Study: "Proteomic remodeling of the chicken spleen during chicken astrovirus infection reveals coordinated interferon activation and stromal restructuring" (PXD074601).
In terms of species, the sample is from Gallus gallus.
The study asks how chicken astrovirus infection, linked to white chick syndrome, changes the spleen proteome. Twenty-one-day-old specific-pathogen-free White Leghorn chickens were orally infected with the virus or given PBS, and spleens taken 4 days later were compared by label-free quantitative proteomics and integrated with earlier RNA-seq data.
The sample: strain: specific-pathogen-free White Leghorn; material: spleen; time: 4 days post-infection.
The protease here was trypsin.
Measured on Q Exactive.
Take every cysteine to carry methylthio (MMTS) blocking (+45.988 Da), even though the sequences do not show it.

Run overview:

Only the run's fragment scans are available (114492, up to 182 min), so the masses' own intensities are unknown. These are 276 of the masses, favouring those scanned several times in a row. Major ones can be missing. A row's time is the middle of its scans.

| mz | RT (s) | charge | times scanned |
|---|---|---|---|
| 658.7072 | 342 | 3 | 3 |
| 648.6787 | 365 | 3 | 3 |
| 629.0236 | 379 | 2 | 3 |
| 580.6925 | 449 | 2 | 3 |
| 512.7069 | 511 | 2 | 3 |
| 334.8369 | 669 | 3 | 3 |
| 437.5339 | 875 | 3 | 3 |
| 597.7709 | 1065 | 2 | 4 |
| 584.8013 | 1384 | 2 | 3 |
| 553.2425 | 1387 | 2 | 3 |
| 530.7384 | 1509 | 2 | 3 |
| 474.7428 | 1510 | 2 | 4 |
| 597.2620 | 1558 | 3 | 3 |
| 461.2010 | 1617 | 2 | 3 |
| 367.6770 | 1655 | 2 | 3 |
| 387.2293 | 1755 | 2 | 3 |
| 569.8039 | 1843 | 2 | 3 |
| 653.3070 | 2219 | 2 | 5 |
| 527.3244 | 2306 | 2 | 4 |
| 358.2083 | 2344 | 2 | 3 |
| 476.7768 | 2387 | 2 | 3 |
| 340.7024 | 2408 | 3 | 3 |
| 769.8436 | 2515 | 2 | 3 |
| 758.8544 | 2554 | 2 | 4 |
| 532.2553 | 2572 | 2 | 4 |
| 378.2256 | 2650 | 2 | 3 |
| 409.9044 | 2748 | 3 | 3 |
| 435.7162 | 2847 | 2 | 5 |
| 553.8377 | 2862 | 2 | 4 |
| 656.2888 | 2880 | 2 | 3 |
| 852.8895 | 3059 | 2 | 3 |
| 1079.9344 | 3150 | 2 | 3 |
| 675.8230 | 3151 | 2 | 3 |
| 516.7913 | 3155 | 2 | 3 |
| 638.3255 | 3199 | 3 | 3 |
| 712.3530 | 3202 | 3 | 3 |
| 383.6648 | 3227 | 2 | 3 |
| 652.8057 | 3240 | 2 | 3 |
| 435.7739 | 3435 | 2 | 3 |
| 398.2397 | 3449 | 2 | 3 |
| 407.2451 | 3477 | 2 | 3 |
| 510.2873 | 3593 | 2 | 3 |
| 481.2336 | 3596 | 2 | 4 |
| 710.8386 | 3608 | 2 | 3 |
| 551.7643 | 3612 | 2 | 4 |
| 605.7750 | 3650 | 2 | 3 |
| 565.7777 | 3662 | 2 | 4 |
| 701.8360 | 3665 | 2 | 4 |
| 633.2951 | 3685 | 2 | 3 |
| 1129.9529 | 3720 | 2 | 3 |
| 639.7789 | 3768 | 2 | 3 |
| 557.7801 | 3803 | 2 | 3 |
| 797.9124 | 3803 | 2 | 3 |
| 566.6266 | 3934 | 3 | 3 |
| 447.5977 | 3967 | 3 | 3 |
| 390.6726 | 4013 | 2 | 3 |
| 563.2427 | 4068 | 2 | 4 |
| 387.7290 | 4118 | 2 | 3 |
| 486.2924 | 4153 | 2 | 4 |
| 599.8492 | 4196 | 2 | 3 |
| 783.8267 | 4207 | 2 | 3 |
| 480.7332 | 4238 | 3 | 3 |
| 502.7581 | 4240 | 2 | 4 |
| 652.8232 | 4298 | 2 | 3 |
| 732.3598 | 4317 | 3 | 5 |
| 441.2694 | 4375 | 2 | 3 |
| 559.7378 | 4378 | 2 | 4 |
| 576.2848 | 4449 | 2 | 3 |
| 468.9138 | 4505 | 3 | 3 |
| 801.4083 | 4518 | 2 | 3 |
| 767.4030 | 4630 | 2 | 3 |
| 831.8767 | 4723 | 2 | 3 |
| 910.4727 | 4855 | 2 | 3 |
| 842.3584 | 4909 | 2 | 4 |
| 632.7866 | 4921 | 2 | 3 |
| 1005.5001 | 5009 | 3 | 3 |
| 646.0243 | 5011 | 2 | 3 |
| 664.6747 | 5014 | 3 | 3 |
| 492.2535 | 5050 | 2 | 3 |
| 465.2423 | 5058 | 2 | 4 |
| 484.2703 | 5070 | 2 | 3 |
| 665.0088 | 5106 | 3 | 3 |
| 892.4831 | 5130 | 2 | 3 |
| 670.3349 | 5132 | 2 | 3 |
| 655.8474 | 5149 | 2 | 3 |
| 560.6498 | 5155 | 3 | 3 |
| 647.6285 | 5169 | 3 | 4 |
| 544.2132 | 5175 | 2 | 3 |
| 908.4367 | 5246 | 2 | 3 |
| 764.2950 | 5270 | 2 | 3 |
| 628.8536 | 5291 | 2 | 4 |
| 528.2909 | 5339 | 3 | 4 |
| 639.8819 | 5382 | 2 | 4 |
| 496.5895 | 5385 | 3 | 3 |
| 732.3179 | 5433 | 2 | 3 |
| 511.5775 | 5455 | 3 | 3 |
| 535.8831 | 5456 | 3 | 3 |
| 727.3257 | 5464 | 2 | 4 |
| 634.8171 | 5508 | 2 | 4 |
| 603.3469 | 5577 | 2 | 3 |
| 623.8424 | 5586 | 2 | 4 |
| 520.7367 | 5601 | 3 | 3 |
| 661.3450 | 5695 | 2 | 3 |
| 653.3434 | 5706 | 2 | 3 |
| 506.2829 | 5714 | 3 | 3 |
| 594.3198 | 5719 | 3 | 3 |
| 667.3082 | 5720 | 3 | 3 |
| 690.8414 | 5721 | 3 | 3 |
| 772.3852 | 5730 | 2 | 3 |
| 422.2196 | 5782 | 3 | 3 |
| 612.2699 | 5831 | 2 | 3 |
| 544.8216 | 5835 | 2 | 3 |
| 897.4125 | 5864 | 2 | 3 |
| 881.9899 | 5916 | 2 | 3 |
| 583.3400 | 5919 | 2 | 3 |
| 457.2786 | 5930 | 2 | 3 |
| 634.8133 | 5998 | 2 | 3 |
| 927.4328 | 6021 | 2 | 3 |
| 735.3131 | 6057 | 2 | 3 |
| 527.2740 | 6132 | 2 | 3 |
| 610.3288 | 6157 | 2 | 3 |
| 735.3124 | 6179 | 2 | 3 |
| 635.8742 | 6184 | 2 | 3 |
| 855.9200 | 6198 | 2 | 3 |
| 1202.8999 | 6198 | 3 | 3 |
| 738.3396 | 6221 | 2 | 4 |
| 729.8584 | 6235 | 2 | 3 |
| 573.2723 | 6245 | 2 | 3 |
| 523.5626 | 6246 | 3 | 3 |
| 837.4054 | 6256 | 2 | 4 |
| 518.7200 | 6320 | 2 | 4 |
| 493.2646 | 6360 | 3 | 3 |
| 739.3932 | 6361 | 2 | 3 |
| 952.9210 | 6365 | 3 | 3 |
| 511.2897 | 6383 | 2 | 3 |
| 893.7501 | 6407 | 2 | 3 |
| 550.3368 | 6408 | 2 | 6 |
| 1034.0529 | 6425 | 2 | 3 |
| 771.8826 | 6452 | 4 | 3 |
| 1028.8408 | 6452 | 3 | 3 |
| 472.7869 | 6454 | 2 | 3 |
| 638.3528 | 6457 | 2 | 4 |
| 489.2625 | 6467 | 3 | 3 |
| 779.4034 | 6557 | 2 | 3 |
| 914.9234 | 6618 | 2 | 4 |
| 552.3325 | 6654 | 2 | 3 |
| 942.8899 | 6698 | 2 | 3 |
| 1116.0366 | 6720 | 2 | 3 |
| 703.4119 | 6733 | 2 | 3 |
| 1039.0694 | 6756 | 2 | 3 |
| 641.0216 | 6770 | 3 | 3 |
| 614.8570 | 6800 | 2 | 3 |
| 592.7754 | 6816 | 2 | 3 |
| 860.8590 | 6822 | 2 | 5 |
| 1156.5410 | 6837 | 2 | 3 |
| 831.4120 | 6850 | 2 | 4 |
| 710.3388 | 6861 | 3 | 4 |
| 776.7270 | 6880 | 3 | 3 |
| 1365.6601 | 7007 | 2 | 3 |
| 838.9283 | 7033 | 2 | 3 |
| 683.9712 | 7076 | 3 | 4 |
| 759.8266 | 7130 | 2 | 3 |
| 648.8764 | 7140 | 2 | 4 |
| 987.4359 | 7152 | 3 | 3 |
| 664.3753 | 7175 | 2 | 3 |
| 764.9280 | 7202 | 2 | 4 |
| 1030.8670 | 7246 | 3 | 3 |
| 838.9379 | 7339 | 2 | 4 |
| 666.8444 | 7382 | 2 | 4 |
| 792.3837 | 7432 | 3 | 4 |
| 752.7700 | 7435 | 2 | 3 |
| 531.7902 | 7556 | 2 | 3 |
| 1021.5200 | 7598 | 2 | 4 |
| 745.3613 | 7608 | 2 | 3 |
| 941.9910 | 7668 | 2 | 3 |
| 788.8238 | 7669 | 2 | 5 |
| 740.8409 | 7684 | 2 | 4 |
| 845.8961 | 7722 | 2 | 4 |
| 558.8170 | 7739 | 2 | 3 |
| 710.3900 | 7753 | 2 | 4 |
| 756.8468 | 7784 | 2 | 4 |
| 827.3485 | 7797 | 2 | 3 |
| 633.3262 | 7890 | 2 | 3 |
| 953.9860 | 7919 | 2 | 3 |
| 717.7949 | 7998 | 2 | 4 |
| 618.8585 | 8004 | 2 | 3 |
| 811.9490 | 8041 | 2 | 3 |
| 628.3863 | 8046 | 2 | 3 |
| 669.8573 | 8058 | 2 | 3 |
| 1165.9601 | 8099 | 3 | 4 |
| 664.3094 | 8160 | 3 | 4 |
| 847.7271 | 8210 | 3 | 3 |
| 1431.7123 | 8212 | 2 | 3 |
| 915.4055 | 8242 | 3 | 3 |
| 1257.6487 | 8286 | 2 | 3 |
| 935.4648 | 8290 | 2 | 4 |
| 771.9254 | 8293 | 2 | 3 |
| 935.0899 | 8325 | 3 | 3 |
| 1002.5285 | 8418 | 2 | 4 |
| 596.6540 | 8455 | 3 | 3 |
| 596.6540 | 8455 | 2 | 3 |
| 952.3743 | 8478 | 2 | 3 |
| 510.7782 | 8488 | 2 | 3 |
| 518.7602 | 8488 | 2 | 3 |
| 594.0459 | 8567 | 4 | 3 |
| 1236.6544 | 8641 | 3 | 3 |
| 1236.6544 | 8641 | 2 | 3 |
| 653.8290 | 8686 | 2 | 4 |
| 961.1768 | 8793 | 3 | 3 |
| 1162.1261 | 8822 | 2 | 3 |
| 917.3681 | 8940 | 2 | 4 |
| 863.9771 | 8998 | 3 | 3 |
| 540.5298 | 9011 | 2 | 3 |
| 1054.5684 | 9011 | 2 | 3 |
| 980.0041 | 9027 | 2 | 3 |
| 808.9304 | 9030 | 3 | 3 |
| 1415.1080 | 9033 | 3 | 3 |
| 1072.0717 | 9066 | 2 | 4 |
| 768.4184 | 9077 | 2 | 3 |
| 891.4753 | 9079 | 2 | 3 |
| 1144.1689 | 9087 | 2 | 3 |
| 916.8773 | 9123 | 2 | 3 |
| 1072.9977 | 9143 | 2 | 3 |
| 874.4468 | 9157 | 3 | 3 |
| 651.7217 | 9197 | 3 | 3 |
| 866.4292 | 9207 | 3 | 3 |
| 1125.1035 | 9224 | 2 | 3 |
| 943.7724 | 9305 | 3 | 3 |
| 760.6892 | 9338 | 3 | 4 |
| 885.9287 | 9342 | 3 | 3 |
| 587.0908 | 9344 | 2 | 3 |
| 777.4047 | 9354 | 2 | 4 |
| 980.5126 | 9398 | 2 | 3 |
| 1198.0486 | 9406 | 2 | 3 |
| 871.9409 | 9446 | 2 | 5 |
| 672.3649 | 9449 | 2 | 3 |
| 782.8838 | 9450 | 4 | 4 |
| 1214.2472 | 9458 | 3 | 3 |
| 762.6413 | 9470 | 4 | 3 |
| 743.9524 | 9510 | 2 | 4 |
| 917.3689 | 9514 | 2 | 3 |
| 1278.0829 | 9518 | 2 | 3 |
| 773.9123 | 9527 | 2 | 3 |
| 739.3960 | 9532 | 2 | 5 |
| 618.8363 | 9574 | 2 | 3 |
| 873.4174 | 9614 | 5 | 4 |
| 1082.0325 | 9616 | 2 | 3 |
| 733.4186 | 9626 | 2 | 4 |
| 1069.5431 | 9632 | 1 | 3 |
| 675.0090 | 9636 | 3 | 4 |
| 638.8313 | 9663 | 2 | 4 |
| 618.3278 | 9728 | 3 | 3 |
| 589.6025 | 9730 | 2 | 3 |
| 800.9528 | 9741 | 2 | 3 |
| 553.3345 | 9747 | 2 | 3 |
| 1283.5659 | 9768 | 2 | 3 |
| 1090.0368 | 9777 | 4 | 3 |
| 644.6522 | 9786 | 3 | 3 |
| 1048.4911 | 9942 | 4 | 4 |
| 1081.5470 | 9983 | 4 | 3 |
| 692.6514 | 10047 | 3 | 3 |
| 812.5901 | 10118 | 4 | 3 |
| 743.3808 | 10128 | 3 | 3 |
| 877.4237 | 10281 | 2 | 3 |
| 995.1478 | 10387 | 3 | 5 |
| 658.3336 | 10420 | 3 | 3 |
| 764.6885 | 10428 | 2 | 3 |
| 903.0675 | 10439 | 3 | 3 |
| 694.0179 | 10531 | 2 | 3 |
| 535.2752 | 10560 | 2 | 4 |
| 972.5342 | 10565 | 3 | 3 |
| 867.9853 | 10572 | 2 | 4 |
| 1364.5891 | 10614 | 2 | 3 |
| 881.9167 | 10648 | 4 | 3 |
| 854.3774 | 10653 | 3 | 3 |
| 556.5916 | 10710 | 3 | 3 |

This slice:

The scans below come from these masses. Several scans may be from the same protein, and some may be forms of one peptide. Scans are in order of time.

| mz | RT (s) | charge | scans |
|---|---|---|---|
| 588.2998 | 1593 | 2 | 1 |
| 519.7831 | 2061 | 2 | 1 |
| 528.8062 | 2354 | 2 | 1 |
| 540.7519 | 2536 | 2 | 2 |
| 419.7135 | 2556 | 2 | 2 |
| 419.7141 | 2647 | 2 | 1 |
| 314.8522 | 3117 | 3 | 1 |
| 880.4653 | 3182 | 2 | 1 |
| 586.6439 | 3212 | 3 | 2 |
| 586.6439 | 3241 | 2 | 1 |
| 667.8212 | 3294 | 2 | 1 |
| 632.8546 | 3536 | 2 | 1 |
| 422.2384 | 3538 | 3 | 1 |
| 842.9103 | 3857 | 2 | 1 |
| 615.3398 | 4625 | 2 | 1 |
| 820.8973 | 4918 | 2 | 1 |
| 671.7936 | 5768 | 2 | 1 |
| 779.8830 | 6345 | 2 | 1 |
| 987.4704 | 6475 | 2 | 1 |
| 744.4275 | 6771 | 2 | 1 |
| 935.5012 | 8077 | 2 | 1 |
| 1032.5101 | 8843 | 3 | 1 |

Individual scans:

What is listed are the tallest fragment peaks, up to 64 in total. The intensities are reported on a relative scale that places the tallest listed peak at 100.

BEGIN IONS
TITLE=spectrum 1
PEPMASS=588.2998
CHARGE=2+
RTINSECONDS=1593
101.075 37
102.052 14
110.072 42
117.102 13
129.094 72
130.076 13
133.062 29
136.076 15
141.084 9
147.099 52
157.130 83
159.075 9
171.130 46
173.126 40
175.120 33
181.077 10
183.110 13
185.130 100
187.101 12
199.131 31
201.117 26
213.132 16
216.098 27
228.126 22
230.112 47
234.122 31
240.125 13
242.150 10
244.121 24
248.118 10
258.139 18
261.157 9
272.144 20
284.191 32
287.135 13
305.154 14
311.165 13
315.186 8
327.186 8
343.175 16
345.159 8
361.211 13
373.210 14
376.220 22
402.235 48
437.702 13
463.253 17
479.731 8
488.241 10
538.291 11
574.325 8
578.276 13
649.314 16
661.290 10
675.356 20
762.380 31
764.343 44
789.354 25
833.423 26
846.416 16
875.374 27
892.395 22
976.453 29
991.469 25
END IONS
Assignment: AIVQDADTQSK 0.99
Ions assigned: 463.253: y(4); 578.276: y(5); 649.314: y(6); 764.343: y(7); 892.395: y(8); 991.469: y(9); 185.130: b(2); 875.374: y(8)-17; 437.702: y(8)-18^2; 157.130: a(2)

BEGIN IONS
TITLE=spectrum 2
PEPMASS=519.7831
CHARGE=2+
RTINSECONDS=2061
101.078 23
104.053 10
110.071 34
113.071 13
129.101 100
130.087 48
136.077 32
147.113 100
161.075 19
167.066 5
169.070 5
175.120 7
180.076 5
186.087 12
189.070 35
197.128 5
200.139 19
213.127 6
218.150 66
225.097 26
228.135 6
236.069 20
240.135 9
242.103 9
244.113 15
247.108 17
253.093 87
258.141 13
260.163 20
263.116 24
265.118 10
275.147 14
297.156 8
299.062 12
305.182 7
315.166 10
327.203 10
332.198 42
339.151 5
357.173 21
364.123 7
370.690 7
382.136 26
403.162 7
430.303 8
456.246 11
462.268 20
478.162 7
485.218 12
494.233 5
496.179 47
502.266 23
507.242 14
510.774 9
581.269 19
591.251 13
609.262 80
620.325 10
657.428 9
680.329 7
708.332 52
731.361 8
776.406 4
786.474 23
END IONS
Assignment: DHENIVIAK 0.99
Ions assigned: 147.113: y(1); 218.150: y(2); 430.303: y(4); 657.428: y(6); 786.474: y(7); 462.268: y(8)^2; 253.093: b(2); 382.136: b(3); 496.179: b(4); 609.262: b(5); 708.332: b(6); 129.101: y(1)-18; 130.087: y(1)-17; 200.139: y(2)-18; 364.123: b(3)-18; 591.251: b(5)-18; 225.097: a(2); 581.269: a(5); 510.774: prec-18^2; 228.135: internal NI; 327.203: internal NIV; 456.246: internal ENIV; 494.233: internal HENI; 110.071: immonium H

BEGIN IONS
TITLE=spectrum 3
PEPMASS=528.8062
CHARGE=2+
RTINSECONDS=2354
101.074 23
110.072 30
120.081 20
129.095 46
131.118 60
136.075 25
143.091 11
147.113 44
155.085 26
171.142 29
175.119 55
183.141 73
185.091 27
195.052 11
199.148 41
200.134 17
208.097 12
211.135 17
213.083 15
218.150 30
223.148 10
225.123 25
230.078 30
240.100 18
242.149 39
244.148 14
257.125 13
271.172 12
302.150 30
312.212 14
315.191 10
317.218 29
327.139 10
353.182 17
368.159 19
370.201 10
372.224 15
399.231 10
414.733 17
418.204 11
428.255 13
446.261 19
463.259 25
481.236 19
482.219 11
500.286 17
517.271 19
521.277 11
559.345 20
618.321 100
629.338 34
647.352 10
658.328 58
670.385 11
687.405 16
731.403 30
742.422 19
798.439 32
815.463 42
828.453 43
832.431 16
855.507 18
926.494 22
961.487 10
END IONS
Assignment: LQQQLEVAK 0.99
Ions assigned: 147.113: y(1); 218.150: y(2); 317.218: y(3); 446.261: y(4); 559.345: y(5); 687.405: y(6); 815.463: y(7); 242.149: b(2); 428.255: y(4)-18; 271.172: y(5)-18^2; 798.439: y(7)-17; 399.231: y(7)-18^2; 926.494: y(8)-17; 463.259: y(8)-18^2; 225.123: b(2)-17; 353.182: b(3)-17; 481.236: b(4)-17

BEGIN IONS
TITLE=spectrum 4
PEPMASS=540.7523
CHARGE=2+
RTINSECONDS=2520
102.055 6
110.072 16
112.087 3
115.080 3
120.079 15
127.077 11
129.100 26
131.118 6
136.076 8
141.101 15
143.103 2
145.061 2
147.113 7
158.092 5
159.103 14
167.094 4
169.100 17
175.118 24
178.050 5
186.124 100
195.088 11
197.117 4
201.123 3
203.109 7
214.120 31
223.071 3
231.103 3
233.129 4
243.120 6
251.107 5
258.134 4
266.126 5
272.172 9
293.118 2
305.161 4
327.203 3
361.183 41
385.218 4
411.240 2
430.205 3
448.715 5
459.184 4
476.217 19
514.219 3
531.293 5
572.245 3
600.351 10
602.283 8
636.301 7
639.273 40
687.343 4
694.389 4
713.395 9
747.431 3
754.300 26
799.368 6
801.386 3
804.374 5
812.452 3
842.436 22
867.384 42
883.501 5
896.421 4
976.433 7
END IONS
Assignment: NVIDYN[Deamidated]GER 0.99
Ions assigned: 175.118: y(1); 361.183: y(3); 639.273: y(5); 754.300: y(6); 867.384: y(7); 214.120: b(2); 327.203: b(3); 158.092: y(1)-17; 459.184: y(4)-17; 186.124: a(2); 102.055: immonium E; 112.087: immonium R-17; 136.076: immonium Y

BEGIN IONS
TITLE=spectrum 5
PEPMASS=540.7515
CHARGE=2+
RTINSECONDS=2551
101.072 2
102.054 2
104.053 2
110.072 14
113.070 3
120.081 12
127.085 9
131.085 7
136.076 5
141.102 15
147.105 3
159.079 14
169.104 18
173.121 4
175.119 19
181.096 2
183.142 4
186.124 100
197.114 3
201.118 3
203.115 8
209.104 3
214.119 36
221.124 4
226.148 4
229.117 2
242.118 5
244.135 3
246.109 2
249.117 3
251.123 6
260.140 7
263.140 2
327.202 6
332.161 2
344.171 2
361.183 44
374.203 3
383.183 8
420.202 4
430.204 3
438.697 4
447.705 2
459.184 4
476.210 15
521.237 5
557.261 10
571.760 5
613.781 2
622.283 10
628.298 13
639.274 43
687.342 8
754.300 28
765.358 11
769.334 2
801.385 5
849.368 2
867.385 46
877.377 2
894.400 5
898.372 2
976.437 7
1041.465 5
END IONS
Same precursor as scan 4. Shared peaks include that scan's b(2), b(3), y(1), y(3), y(5), y(6) and y(7).
Assignment: NVIDYN[Deamidated]GER 0.99
Ions assigned: 175.119: y(1); 361.183: y(3); 476.210: y(4); 639.274: y(5); 754.300: y(6); 867.385: y(7); 214.119: b(2); 327.202: b(3); 459.184: y(4)-17; 849.368: y(7)-18; 186.124: a(2); 229.117: internal ID; 102.054: immonium E; 136.076: immonium Y

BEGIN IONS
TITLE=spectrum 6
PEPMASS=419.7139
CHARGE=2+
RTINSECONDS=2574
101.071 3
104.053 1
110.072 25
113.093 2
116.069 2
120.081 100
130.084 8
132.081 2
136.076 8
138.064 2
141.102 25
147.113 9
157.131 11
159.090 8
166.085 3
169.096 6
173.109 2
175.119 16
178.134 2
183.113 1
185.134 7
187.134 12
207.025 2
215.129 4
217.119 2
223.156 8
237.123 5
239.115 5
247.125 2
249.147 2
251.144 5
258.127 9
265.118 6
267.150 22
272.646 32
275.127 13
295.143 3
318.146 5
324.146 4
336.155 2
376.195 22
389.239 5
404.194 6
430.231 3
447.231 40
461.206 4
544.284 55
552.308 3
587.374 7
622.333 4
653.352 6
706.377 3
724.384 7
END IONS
Assignment: FFPAGSGR 0.90
Ions assigned: 175.119: y(1); 376.195: y(4); 447.231: y(5); 544.284: y(6); 272.646: y(6)^2; 295.143: b(2); 267.150: a(2); 141.102: internal PA-28; 169.096: internal PA; 120.081: immonium F
Looks chimeric with: LATYLEK/2 at m/z 419.24, with 147.113: y(1); 389.239: y(3); 552.308: y(4); 653.352: y(5); 724.384: y(6)

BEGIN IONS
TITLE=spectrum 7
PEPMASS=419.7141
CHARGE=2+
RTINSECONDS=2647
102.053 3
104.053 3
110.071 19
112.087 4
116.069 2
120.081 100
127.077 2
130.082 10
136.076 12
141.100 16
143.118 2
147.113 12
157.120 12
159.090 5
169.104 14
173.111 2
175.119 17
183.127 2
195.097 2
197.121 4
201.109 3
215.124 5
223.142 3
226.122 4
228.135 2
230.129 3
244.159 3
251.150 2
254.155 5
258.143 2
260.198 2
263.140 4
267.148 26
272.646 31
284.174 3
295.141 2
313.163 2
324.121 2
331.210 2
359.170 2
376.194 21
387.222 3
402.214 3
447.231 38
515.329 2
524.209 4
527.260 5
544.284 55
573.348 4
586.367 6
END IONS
The same precursor as scan 6. Recurring here: that scan's b(2), y(1), y(4), y(5), y(6) and y(6)^2.
Assignment: FFPAGSGR 0.90
Ions assigned: 175.119: y(1); 376.194: y(4); 447.231: y(5); 544.284: y(6); 272.646: y(6)^2; 295.141: b(2); 359.170: y(4)-17; 527.260: y(6)-17; 267.148: a(2); 112.087: immonium R-17; 120.081: immonium F

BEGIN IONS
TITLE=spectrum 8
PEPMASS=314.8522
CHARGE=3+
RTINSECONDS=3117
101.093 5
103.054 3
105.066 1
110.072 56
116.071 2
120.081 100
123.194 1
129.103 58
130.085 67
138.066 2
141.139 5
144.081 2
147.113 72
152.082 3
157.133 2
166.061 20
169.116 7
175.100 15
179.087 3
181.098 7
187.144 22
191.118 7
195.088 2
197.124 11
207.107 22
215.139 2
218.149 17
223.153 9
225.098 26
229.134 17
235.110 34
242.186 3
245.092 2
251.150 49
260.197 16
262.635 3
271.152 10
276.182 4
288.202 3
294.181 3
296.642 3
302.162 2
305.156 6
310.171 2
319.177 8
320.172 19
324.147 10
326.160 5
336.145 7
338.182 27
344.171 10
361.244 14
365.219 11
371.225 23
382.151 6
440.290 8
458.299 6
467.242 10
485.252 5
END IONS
Assignment: IHSFPTLK 0.99
Ions assigned: 147.113: y(1); 260.197: y(2); 361.244: y(3); 458.299: y(4); 251.150: b(2); 338.182: b(3); 485.252: b(4); 129.103: y(1)-18; 130.085: y(1)-17; 242.186: y(2)-18; 440.290: y(4)-18; 294.181: y(5)-18^2; 320.172: b(3)-18; 467.242: b(4)-18; 223.153: a(2); 187.144: internal TL-28; 215.139: internal TL; 225.098: internal HS; 235.110: internal SF; 110.072: immonium H; 120.081: immonium F

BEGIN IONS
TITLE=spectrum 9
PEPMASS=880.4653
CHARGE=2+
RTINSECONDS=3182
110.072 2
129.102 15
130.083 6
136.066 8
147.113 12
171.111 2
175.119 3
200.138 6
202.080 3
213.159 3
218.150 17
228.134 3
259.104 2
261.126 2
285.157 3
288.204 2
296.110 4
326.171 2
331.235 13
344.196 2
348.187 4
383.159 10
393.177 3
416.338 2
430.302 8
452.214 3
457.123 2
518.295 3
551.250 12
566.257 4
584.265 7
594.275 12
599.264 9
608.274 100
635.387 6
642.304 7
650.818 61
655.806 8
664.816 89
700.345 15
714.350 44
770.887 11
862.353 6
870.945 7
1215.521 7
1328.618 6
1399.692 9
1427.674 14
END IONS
Assignment: LGETYRDHENIVIAK picked at isotope +2 0.99
Ions assigned: 147.113: y(1); 218.150: y(2); 331.235: y(3); 430.302: y(4); 171.111: b(2); 551.250: b(9)^2; 1215.521: b(10); 608.274: b(10)^2; 1328.618: b(11); 664.816: b(11)^2; 1427.674: b(12); 714.350: b(12)^2; 770.887: b(13)^2; 129.102: y(1)-18; 200.138: y(2)-18; 599.264: b(10)-18^2; 655.806: b(11)-18^2; 1399.692: a(12); 870.945: prec-17^2; 213.159: internal IV; 228.134: internal NI; 110.072: immonium H

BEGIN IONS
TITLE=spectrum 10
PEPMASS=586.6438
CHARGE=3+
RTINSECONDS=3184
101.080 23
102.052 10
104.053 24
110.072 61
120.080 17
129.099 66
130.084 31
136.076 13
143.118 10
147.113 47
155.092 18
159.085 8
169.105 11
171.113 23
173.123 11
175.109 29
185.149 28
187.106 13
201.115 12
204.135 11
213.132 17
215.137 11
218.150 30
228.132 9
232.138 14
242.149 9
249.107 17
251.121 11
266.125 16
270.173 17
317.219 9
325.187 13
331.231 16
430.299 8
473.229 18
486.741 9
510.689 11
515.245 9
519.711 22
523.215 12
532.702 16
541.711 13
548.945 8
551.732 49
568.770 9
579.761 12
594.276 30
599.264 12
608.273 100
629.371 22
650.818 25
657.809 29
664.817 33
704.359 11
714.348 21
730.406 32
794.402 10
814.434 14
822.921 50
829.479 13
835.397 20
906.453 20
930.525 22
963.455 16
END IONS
Relative to scan 2, this peptide measures about 719.36 Da heavier. The peaks in common include that scan's y(1), y(2) and y(4).
Assignment: LGETYRDHENIVIAK 0.99
Ions assigned: 147.113: y(1); 218.150: y(2); 331.231: y(3); 430.299: y(4); 794.402: y(13)^2; 822.921: y(14)^2; 171.113: b(2); 835.397: b(7); 608.273: b(10)^2; 664.817: b(11)^2; 714.348: b(12)^2; 130.084: y(1)-17; 599.264: b(10)-18^2; 143.118: a(2); 110.072: immonium H; 136.076: immonium Y

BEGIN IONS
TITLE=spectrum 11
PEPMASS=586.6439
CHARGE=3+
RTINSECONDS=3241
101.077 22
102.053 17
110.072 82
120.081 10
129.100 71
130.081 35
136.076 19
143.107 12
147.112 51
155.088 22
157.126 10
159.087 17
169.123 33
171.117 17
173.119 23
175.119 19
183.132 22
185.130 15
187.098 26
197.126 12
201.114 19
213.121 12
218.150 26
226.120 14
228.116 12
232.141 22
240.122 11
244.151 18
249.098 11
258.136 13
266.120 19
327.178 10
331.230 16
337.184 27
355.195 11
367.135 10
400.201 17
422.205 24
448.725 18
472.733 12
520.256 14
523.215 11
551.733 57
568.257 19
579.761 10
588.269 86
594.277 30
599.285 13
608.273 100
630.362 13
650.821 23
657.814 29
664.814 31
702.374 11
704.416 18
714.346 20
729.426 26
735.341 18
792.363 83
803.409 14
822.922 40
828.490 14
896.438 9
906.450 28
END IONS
The same precursor as scan 10. Shared peaks include that scan's b(10)^2, b(11)^2, b(12)^2, y(1), y(2), y(3) and y(14)^2.
Assignment: LGETYRDHENIVIAK 0.90
Ions assigned: 147.112: y(1); 218.150: y(2); 331.230: y(3); 822.922: y(14)^2; 608.273: b(10)^2; 664.814: b(11)^2; 714.346: b(12)^2; 102.053: immonium E; 110.072: immonium H; 136.076: immonium Y

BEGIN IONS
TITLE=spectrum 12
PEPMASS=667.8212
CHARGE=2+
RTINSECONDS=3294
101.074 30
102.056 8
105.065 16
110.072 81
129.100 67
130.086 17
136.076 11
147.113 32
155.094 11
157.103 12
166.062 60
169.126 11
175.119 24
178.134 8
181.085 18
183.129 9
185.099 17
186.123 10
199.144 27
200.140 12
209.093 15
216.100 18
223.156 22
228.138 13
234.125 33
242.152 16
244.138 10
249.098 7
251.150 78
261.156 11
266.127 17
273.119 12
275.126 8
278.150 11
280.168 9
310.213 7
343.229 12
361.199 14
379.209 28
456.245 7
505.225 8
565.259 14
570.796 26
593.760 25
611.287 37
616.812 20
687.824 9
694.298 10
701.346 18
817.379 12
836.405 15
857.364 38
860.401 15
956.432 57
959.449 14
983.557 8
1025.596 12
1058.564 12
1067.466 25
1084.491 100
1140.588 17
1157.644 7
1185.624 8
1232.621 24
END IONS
Assignment: IHQVYEMMQR 0.99
Ions assigned: 175.119: y(1); 565.259: y(4); 694.298: y(5); 857.364: y(6); 956.432: y(7); 1084.491: y(8); 251.150: b(2); 379.209: b(3); 1067.466: y(8)-17; 361.199: b(3)-18; 223.156: a(2); 102.056: immonium E; 110.072: immonium H; 136.076: immonium Y

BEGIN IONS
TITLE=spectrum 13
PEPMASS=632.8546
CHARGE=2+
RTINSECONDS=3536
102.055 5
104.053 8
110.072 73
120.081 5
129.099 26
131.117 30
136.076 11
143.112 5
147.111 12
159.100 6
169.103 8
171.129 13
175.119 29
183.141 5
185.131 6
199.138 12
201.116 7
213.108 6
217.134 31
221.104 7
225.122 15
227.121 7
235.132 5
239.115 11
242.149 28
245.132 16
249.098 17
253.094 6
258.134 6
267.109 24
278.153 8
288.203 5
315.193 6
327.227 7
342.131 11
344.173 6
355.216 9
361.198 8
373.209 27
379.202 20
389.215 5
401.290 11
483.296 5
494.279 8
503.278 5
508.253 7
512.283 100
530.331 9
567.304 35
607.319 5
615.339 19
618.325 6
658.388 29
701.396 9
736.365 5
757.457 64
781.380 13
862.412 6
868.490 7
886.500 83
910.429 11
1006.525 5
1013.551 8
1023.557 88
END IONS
Assignment: LQHEVQELIR 0.99
Ions assigned: 175.119: y(1); 288.203: y(2); 401.290: y(3); 530.331: y(4); 658.388: y(5); 757.457: y(6); 886.500: y(7); 1023.557: y(8); 512.283: y(8)^2; 242.149: b(2); 508.253: b(4); 607.319: b(5); 868.490: y(7)-18; 1006.525: y(8)-17; 503.278: y(8)-18^2; 567.304: y(9)-18^2; 225.122: b(2)-17; 361.198: b(3)-18; 239.115: internal HE-28; 249.098: internal HE-18; 267.109: internal HE; 102.055: immonium E; 110.072: immonium H

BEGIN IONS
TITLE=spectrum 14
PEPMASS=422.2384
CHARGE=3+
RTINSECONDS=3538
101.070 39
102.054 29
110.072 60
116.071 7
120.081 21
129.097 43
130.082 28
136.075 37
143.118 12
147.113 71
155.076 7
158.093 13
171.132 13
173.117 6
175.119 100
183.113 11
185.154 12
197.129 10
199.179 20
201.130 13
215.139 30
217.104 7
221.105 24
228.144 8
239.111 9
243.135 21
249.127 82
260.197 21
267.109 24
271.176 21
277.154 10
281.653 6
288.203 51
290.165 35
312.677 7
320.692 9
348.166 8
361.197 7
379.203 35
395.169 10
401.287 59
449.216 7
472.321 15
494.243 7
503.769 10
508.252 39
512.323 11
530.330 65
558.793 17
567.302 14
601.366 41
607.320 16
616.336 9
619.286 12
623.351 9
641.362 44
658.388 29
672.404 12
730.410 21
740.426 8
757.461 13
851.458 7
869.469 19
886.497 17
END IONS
Same neutral mass as scan 13, at another charge and at about the same time. Recurring here: scan 13's b(5), y(1), y(2), y(3), y(4), y(5), y(6) and y(7).
Assignment: LQHEVQELIR 0.99
Ions assigned: 175.119: y(1); 288.203: y(2); 401.287: y(3); 530.330: y(4); 658.388: y(5); 757.461: y(6); 886.497: y(7); 508.252: b(4); 607.320: b(5); 158.093: y(1)-17; 271.176: y(2)-17; 512.323: y(4)-18; 641.362: y(5)-17; 320.692: y(5)-18^2; 740.426: y(6)-17; 869.469: y(7)-17; 503.769: y(8)-17^2; 567.302: y(9)-18^2; 361.197: b(3)-18; 215.139: internal EL-28; 243.135: internal EL; 267.109: internal HE; 395.169: internal QHE; 101.070: immonium Q; 102.054: immonium E; 110.072: immonium H

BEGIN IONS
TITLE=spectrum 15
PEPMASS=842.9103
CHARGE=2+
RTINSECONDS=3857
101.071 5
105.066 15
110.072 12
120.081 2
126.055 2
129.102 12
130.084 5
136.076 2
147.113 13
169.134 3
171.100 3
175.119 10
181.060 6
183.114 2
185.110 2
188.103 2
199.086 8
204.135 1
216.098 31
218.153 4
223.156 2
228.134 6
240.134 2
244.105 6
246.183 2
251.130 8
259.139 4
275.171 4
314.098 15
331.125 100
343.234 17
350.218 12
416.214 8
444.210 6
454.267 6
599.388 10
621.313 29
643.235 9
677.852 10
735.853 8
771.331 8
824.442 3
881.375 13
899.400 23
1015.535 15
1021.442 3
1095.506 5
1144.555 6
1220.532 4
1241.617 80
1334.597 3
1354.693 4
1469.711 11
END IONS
Assignment: SQDLPEDWDKQPVK 0.99
Ions assigned: 147.113: y(1); 246.183: y(2); 343.234: y(3); 599.388: y(5); 1144.555: y(9); 1241.617: y(10); 621.313: y(10)^2; 1354.693: y(11); 677.852: y(11)^2; 216.098: b(2); 331.125: b(3); 444.210: b(4); 129.102: y(1)-18; 130.084: y(1)-17; 454.267: y(4)-17; 314.098: b(3)-17; 188.103: a(2); 416.214: a(4); 643.235: internal PEDWD; 771.331: internal PEDWDK; 101.071: immonium Q

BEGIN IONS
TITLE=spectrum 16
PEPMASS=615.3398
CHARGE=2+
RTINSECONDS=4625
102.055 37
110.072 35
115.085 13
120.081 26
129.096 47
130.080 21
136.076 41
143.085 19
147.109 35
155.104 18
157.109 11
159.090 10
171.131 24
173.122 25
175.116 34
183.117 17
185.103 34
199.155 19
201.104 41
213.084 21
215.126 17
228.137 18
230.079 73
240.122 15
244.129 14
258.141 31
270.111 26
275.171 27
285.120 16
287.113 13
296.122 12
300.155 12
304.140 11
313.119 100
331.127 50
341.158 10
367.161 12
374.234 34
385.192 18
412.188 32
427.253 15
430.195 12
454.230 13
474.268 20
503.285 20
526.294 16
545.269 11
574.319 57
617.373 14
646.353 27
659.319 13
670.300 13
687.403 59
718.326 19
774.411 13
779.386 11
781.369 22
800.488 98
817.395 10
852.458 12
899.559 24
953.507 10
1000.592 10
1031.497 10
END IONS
Assignment: DNTVLLAEVQK 0.99
Ions assigned: 275.171: y(2); 374.234: y(3); 503.285: y(4); 574.319: y(5); 687.403: y(6); 800.488: y(7); 899.559: y(8); 1000.592: y(9); 230.079: b(2); 331.127: b(3); 430.195: b(4); 258.141: y(2)-17; 313.119: b(3)-18; 412.188: b(4)-18; 300.155: internal AEV; 427.253: internal LLAE; 102.055: immonium E

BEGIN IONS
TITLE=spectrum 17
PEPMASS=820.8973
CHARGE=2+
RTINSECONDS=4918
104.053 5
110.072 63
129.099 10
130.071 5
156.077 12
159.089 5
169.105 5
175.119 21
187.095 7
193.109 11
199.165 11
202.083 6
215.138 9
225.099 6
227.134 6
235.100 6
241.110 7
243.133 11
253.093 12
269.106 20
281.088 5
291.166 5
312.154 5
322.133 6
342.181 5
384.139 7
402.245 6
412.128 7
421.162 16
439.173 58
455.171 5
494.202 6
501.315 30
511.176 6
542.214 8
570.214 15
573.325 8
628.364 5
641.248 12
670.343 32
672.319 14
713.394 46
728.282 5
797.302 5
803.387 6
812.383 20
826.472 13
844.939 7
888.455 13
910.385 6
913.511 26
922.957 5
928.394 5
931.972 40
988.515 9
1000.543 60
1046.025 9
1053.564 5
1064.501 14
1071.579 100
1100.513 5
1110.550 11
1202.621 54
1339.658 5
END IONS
Assignment: WDHMASSLPDVVQR 0.99
Ions assigned: 175.119: y(1); 402.245: y(3); 501.315: y(4); 713.394: y(6); 826.472: y(7); 913.511: y(8); 1000.543: y(9); 1071.579: y(10); 1202.621: y(11); 670.343: y(12)^2; 439.173: b(3); 570.214: b(4); 641.248: b(5); 728.282: b(6); 928.394: b(8); 1053.564: y(10)-18; 421.162: b(3)-18; 797.302: b(7)-18; 910.385: b(8)-18; 542.214: a(4); 812.383: prec-17^2; 225.099: internal DH-28; 241.110: internal HM-28; 253.093: internal DH; 269.106: internal HM; 312.154: internal PDV; 455.171: internal DHMA; 104.053: immonium M; 110.072: immonium H

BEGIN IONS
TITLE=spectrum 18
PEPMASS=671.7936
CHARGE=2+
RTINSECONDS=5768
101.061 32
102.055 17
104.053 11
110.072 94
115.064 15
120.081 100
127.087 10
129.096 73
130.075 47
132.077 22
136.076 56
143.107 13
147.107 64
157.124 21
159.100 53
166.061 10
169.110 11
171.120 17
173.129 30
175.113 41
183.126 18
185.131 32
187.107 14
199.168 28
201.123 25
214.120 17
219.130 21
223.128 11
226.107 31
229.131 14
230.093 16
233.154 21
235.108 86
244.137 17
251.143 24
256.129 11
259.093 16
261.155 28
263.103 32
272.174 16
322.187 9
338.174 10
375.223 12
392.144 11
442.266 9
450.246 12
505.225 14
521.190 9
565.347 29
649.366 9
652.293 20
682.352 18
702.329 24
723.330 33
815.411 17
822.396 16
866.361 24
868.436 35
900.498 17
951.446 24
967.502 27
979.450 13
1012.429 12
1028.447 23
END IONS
Assignment: N[Deamidated]FEEVAFDENK 0.90
Ions assigned: 261.155: y(2); 505.225: y(4); 652.293: y(5); 723.330: y(6); 822.396: y(7); 951.446: y(8); 263.103: b(2); 392.144: b(3); 521.190: b(4); 235.108: a(2); 102.055: immonium E; 120.081: immonium F

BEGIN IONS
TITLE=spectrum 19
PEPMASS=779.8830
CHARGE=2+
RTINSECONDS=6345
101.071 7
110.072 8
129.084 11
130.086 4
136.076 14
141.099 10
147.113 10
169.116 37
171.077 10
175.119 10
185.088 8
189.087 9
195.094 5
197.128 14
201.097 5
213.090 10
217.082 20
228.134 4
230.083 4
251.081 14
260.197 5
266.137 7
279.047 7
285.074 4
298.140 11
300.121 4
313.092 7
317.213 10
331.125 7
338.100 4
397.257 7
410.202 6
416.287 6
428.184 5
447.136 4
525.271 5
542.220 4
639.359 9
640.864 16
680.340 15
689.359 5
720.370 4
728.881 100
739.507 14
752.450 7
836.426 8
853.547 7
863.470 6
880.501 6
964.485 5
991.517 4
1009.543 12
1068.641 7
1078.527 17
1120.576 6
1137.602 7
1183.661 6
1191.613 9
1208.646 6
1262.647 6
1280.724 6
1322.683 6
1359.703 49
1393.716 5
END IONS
Assignment: CEPDSQNPLLVGLK 0.90
Ions assigned: 147.113: y(1); 260.197: y(2); 416.287: y(4); 739.507: y(7); 853.547: y(8); 1068.641: y(10); 1183.661: y(11); 1280.724: y(12); 640.864: y(12)^2; 279.047: b(2); 130.086: y(1)-17; 101.071: immonium Q
Looks chimeric with: TDNPAECYANAQEQLNQHIK/3 at m/z 778.35, with 217.082: b(2); 331.125: b(3); 397.257: y(3); 639.359: y(5); 880.501: y(7); 1009.543: y(8); 1137.602: y(9); 1208.646: y(10); 1322.683: y(11); 1393.716: y(12)

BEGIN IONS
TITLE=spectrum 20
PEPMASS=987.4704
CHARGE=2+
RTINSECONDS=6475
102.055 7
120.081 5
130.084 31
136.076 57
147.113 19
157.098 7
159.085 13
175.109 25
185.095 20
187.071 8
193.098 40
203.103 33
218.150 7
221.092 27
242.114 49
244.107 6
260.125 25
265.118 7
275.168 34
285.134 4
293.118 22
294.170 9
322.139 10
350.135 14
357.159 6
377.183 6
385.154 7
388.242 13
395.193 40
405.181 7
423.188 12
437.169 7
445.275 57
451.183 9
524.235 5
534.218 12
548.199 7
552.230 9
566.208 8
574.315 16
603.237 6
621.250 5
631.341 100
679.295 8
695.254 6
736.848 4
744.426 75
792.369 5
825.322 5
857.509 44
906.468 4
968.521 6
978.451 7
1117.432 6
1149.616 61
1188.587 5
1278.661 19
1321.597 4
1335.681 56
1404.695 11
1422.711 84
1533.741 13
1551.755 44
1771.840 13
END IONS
Assignment: TTGYESGEYEILGEGLGAK 0.99
Ions assigned: 147.113: y(1); 218.150: y(2); 445.275: y(5); 574.315: y(6); 631.341: y(7); 744.426: y(8); 857.509: y(9); 1149.616: y(11); 1278.661: y(12); 1335.681: y(13); 1422.711: y(14); 1551.755: y(15); 1771.840: y(17); 203.103: b(2); 260.125: b(3); 423.188: b(4); 552.230: b(5); 825.322: b(8); 1117.432: b(10); 130.084: y(1)-17; 1404.695: y(14)-18; 1533.741: y(15)-18; 185.095: b(2)-18; 242.114: b(3)-18; 405.181: b(4)-18; 534.218: b(5)-18; 621.250: b(6)-18; 175.109: a(2); 395.193: a(4); 524.235: a(5); 187.071: internal GE; 193.098: internal GY-28; 221.092: internal GY; 322.139: internal TGY; 350.135: internal GYE; 437.169: internal GYES; 451.183: internal TGYE; 102.055: immonium E; 136.076: immonium Y

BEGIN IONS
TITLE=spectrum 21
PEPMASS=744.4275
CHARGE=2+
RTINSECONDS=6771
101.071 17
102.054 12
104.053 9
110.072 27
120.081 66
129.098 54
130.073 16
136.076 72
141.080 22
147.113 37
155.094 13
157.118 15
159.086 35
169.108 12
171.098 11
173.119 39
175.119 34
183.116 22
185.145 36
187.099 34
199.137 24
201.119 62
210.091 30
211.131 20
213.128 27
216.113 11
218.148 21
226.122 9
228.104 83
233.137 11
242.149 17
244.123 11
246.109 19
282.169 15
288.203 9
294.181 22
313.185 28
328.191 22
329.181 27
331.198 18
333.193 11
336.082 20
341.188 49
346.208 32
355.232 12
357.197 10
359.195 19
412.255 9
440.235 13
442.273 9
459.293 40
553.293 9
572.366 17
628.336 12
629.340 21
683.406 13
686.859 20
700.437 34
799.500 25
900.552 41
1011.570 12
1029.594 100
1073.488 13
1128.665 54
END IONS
Assignment: GTSLVETVQILQAK picked at isotope +1 0.99
Ions assigned: 147.113: y(1); 218.148: y(2); 346.208: y(3); 459.293: y(4); 700.437: y(6); 799.500: y(7); 900.552: y(8); 1029.594: y(9); 1128.665: y(10); 246.109: b(3); 359.195: b(4); 329.181: y(3)-17; 683.406: y(6)-17; 331.198: a(4); 313.185: internal LQA; 355.232: internal QIL; 101.071: immonium Q; 102.054: immonium E

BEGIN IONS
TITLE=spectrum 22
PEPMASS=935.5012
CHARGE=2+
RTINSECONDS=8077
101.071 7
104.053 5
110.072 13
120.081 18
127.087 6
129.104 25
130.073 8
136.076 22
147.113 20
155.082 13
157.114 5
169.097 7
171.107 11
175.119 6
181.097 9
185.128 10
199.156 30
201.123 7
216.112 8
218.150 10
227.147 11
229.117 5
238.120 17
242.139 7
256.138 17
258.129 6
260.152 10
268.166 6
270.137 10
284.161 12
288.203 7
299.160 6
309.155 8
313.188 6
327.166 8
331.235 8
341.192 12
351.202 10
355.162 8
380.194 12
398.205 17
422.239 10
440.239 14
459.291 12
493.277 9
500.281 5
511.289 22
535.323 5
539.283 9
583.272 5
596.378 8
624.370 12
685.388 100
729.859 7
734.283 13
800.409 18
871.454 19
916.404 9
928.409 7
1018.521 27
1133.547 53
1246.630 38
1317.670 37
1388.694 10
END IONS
Assignment: LLGPTAAIDFADPEGALAK 0.99
Ions assigned: 147.113: y(1); 218.150: y(2); 331.235: y(3); 459.291: y(5); 685.388: y(7); 800.409: y(8); 871.454: y(9); 1018.521: y(10); 1133.547: y(11); 1246.630: y(12); 1317.670: y(13); 1388.694: y(14); 624.370: b(7); 129.104: y(1)-18; 201.123: y(2)-17; 535.323: b(6)-18; 596.378: a(7); 127.087: internal GP-28; 155.082: internal GP; 185.128: internal AI; 229.117: internal ID; 268.166: internal LGP; 313.188: internal GALA; 327.166: internal GPTA; 355.162: internal PEGA; 539.283: internal PEGALA; 120.081: immonium F

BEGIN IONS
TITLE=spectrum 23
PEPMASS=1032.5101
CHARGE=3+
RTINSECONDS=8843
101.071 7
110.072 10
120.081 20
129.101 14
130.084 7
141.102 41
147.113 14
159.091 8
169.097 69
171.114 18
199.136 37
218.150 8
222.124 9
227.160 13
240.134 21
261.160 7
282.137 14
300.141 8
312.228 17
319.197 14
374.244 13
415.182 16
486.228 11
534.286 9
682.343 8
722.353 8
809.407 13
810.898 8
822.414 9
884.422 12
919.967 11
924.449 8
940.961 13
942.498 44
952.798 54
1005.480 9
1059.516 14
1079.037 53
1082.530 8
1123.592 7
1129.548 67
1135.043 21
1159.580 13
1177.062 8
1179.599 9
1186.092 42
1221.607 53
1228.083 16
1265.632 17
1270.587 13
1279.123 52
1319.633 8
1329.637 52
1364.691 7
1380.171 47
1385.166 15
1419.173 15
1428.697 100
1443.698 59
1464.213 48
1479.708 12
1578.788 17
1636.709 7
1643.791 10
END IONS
Assignment: APAPTTDALTFELFWRPEQDQFSQTAK 0.99
Ions assigned: 147.113: y(1); 218.150: y(2); 319.197: y(3); 534.286: y(5); 809.407: y(7); 924.449: y(8); 810.898: y(13)^2; 884.422: y(14)^2; 940.961: y(15)^2; 1005.480: y(16)^2; 1129.548: y(18)^2; 1186.092: y(19)^2; 1221.607: y(20)^2; 1279.123: y(21)^2; 1329.637: y(22)^2; 1380.171: y(23)^2; 1428.697: y(24)^2; 952.798: y(24)^3; 1464.213: y(25)^2; 169.097: b(2); 240.134: b(3); 129.101: y(1)-18; 222.124: b(3)-18; 1135.043: b(20)-18^2; 141.102: a(2); 261.160: internal LF; 415.182: internal PTTD; 101.071: immonium Q; 120.081: immonium F; 159.091: immonium W

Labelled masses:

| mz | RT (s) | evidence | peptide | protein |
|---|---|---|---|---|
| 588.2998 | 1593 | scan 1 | AIVQDADTQSK | DCTN2 |
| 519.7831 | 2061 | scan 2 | DHENIVIAK | P4HB |
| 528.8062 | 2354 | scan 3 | LQQQLEVAK | DCTN2 |
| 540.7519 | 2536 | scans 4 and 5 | NVIDYN[Deamidated]GER | P4HB |
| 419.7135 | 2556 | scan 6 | FFPAGSGR | P4HB |
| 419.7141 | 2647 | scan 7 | FFPAGSGR | P4HB |
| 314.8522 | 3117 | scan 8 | IHSFPTLK | P4HB |
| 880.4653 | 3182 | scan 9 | LGETYRDHENIVIAK picked at isotope +2 | P4HB |
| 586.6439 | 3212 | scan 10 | LGETYRDHENIVIAK | P4HB |
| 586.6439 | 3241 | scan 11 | LGETYRDHENIVIAK | P4HB |
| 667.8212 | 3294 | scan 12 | IHQVYEMMQR | DCTN2 |
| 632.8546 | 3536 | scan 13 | LQHEVQELIR | DCTN2 |
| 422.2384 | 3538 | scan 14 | LQHEVQELIR | DCTN2 |
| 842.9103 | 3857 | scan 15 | SQDLPEDWDKQPVK | P4HB |
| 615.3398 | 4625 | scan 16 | DNTVLLAEVQK | DCTN2 |
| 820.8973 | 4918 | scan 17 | WDHMASSLPDVVQR | DCTN2 |
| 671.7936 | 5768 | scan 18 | N[Deamidated]FEEVAFDENK | P4HB |
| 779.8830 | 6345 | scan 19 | CEPDSQNPLLVGLK | DCTN2 |
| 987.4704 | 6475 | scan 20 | TTGYESGEYEILGEGLGAK | DCTN2 |
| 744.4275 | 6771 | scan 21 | GTSLVETVQILQAK picked at isotope +1 | DCTN2 |
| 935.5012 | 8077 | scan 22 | LLGPTAAIDFADPEGALAK | DCTN2 |
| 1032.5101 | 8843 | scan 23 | APAPTTDALTFELFWRPEQDQFSQTAK | DCTN2 |

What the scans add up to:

- Scans 1, 3, 12, 13, 14, 16, 17, 19, 20, 21, 22 and 23: 11 peptides of Dynactin subunit 2 (DCTN2, A0A8V0ZTS5). These scans cover residues 83-101, 111-120, 162-180, 182-190, 203-229, 246-273, 304-338 and 372-382 of its 407 residues.
- Scans 2, 4, 5, 6, 7, 8, 9, 10, 11, 15 and 18: 7 peptides of Protein disulfide-isomerase (P4HB, P09102). These scans cover residues 362-375, 381-391, 415-429 and 442-466 of its 515 residues.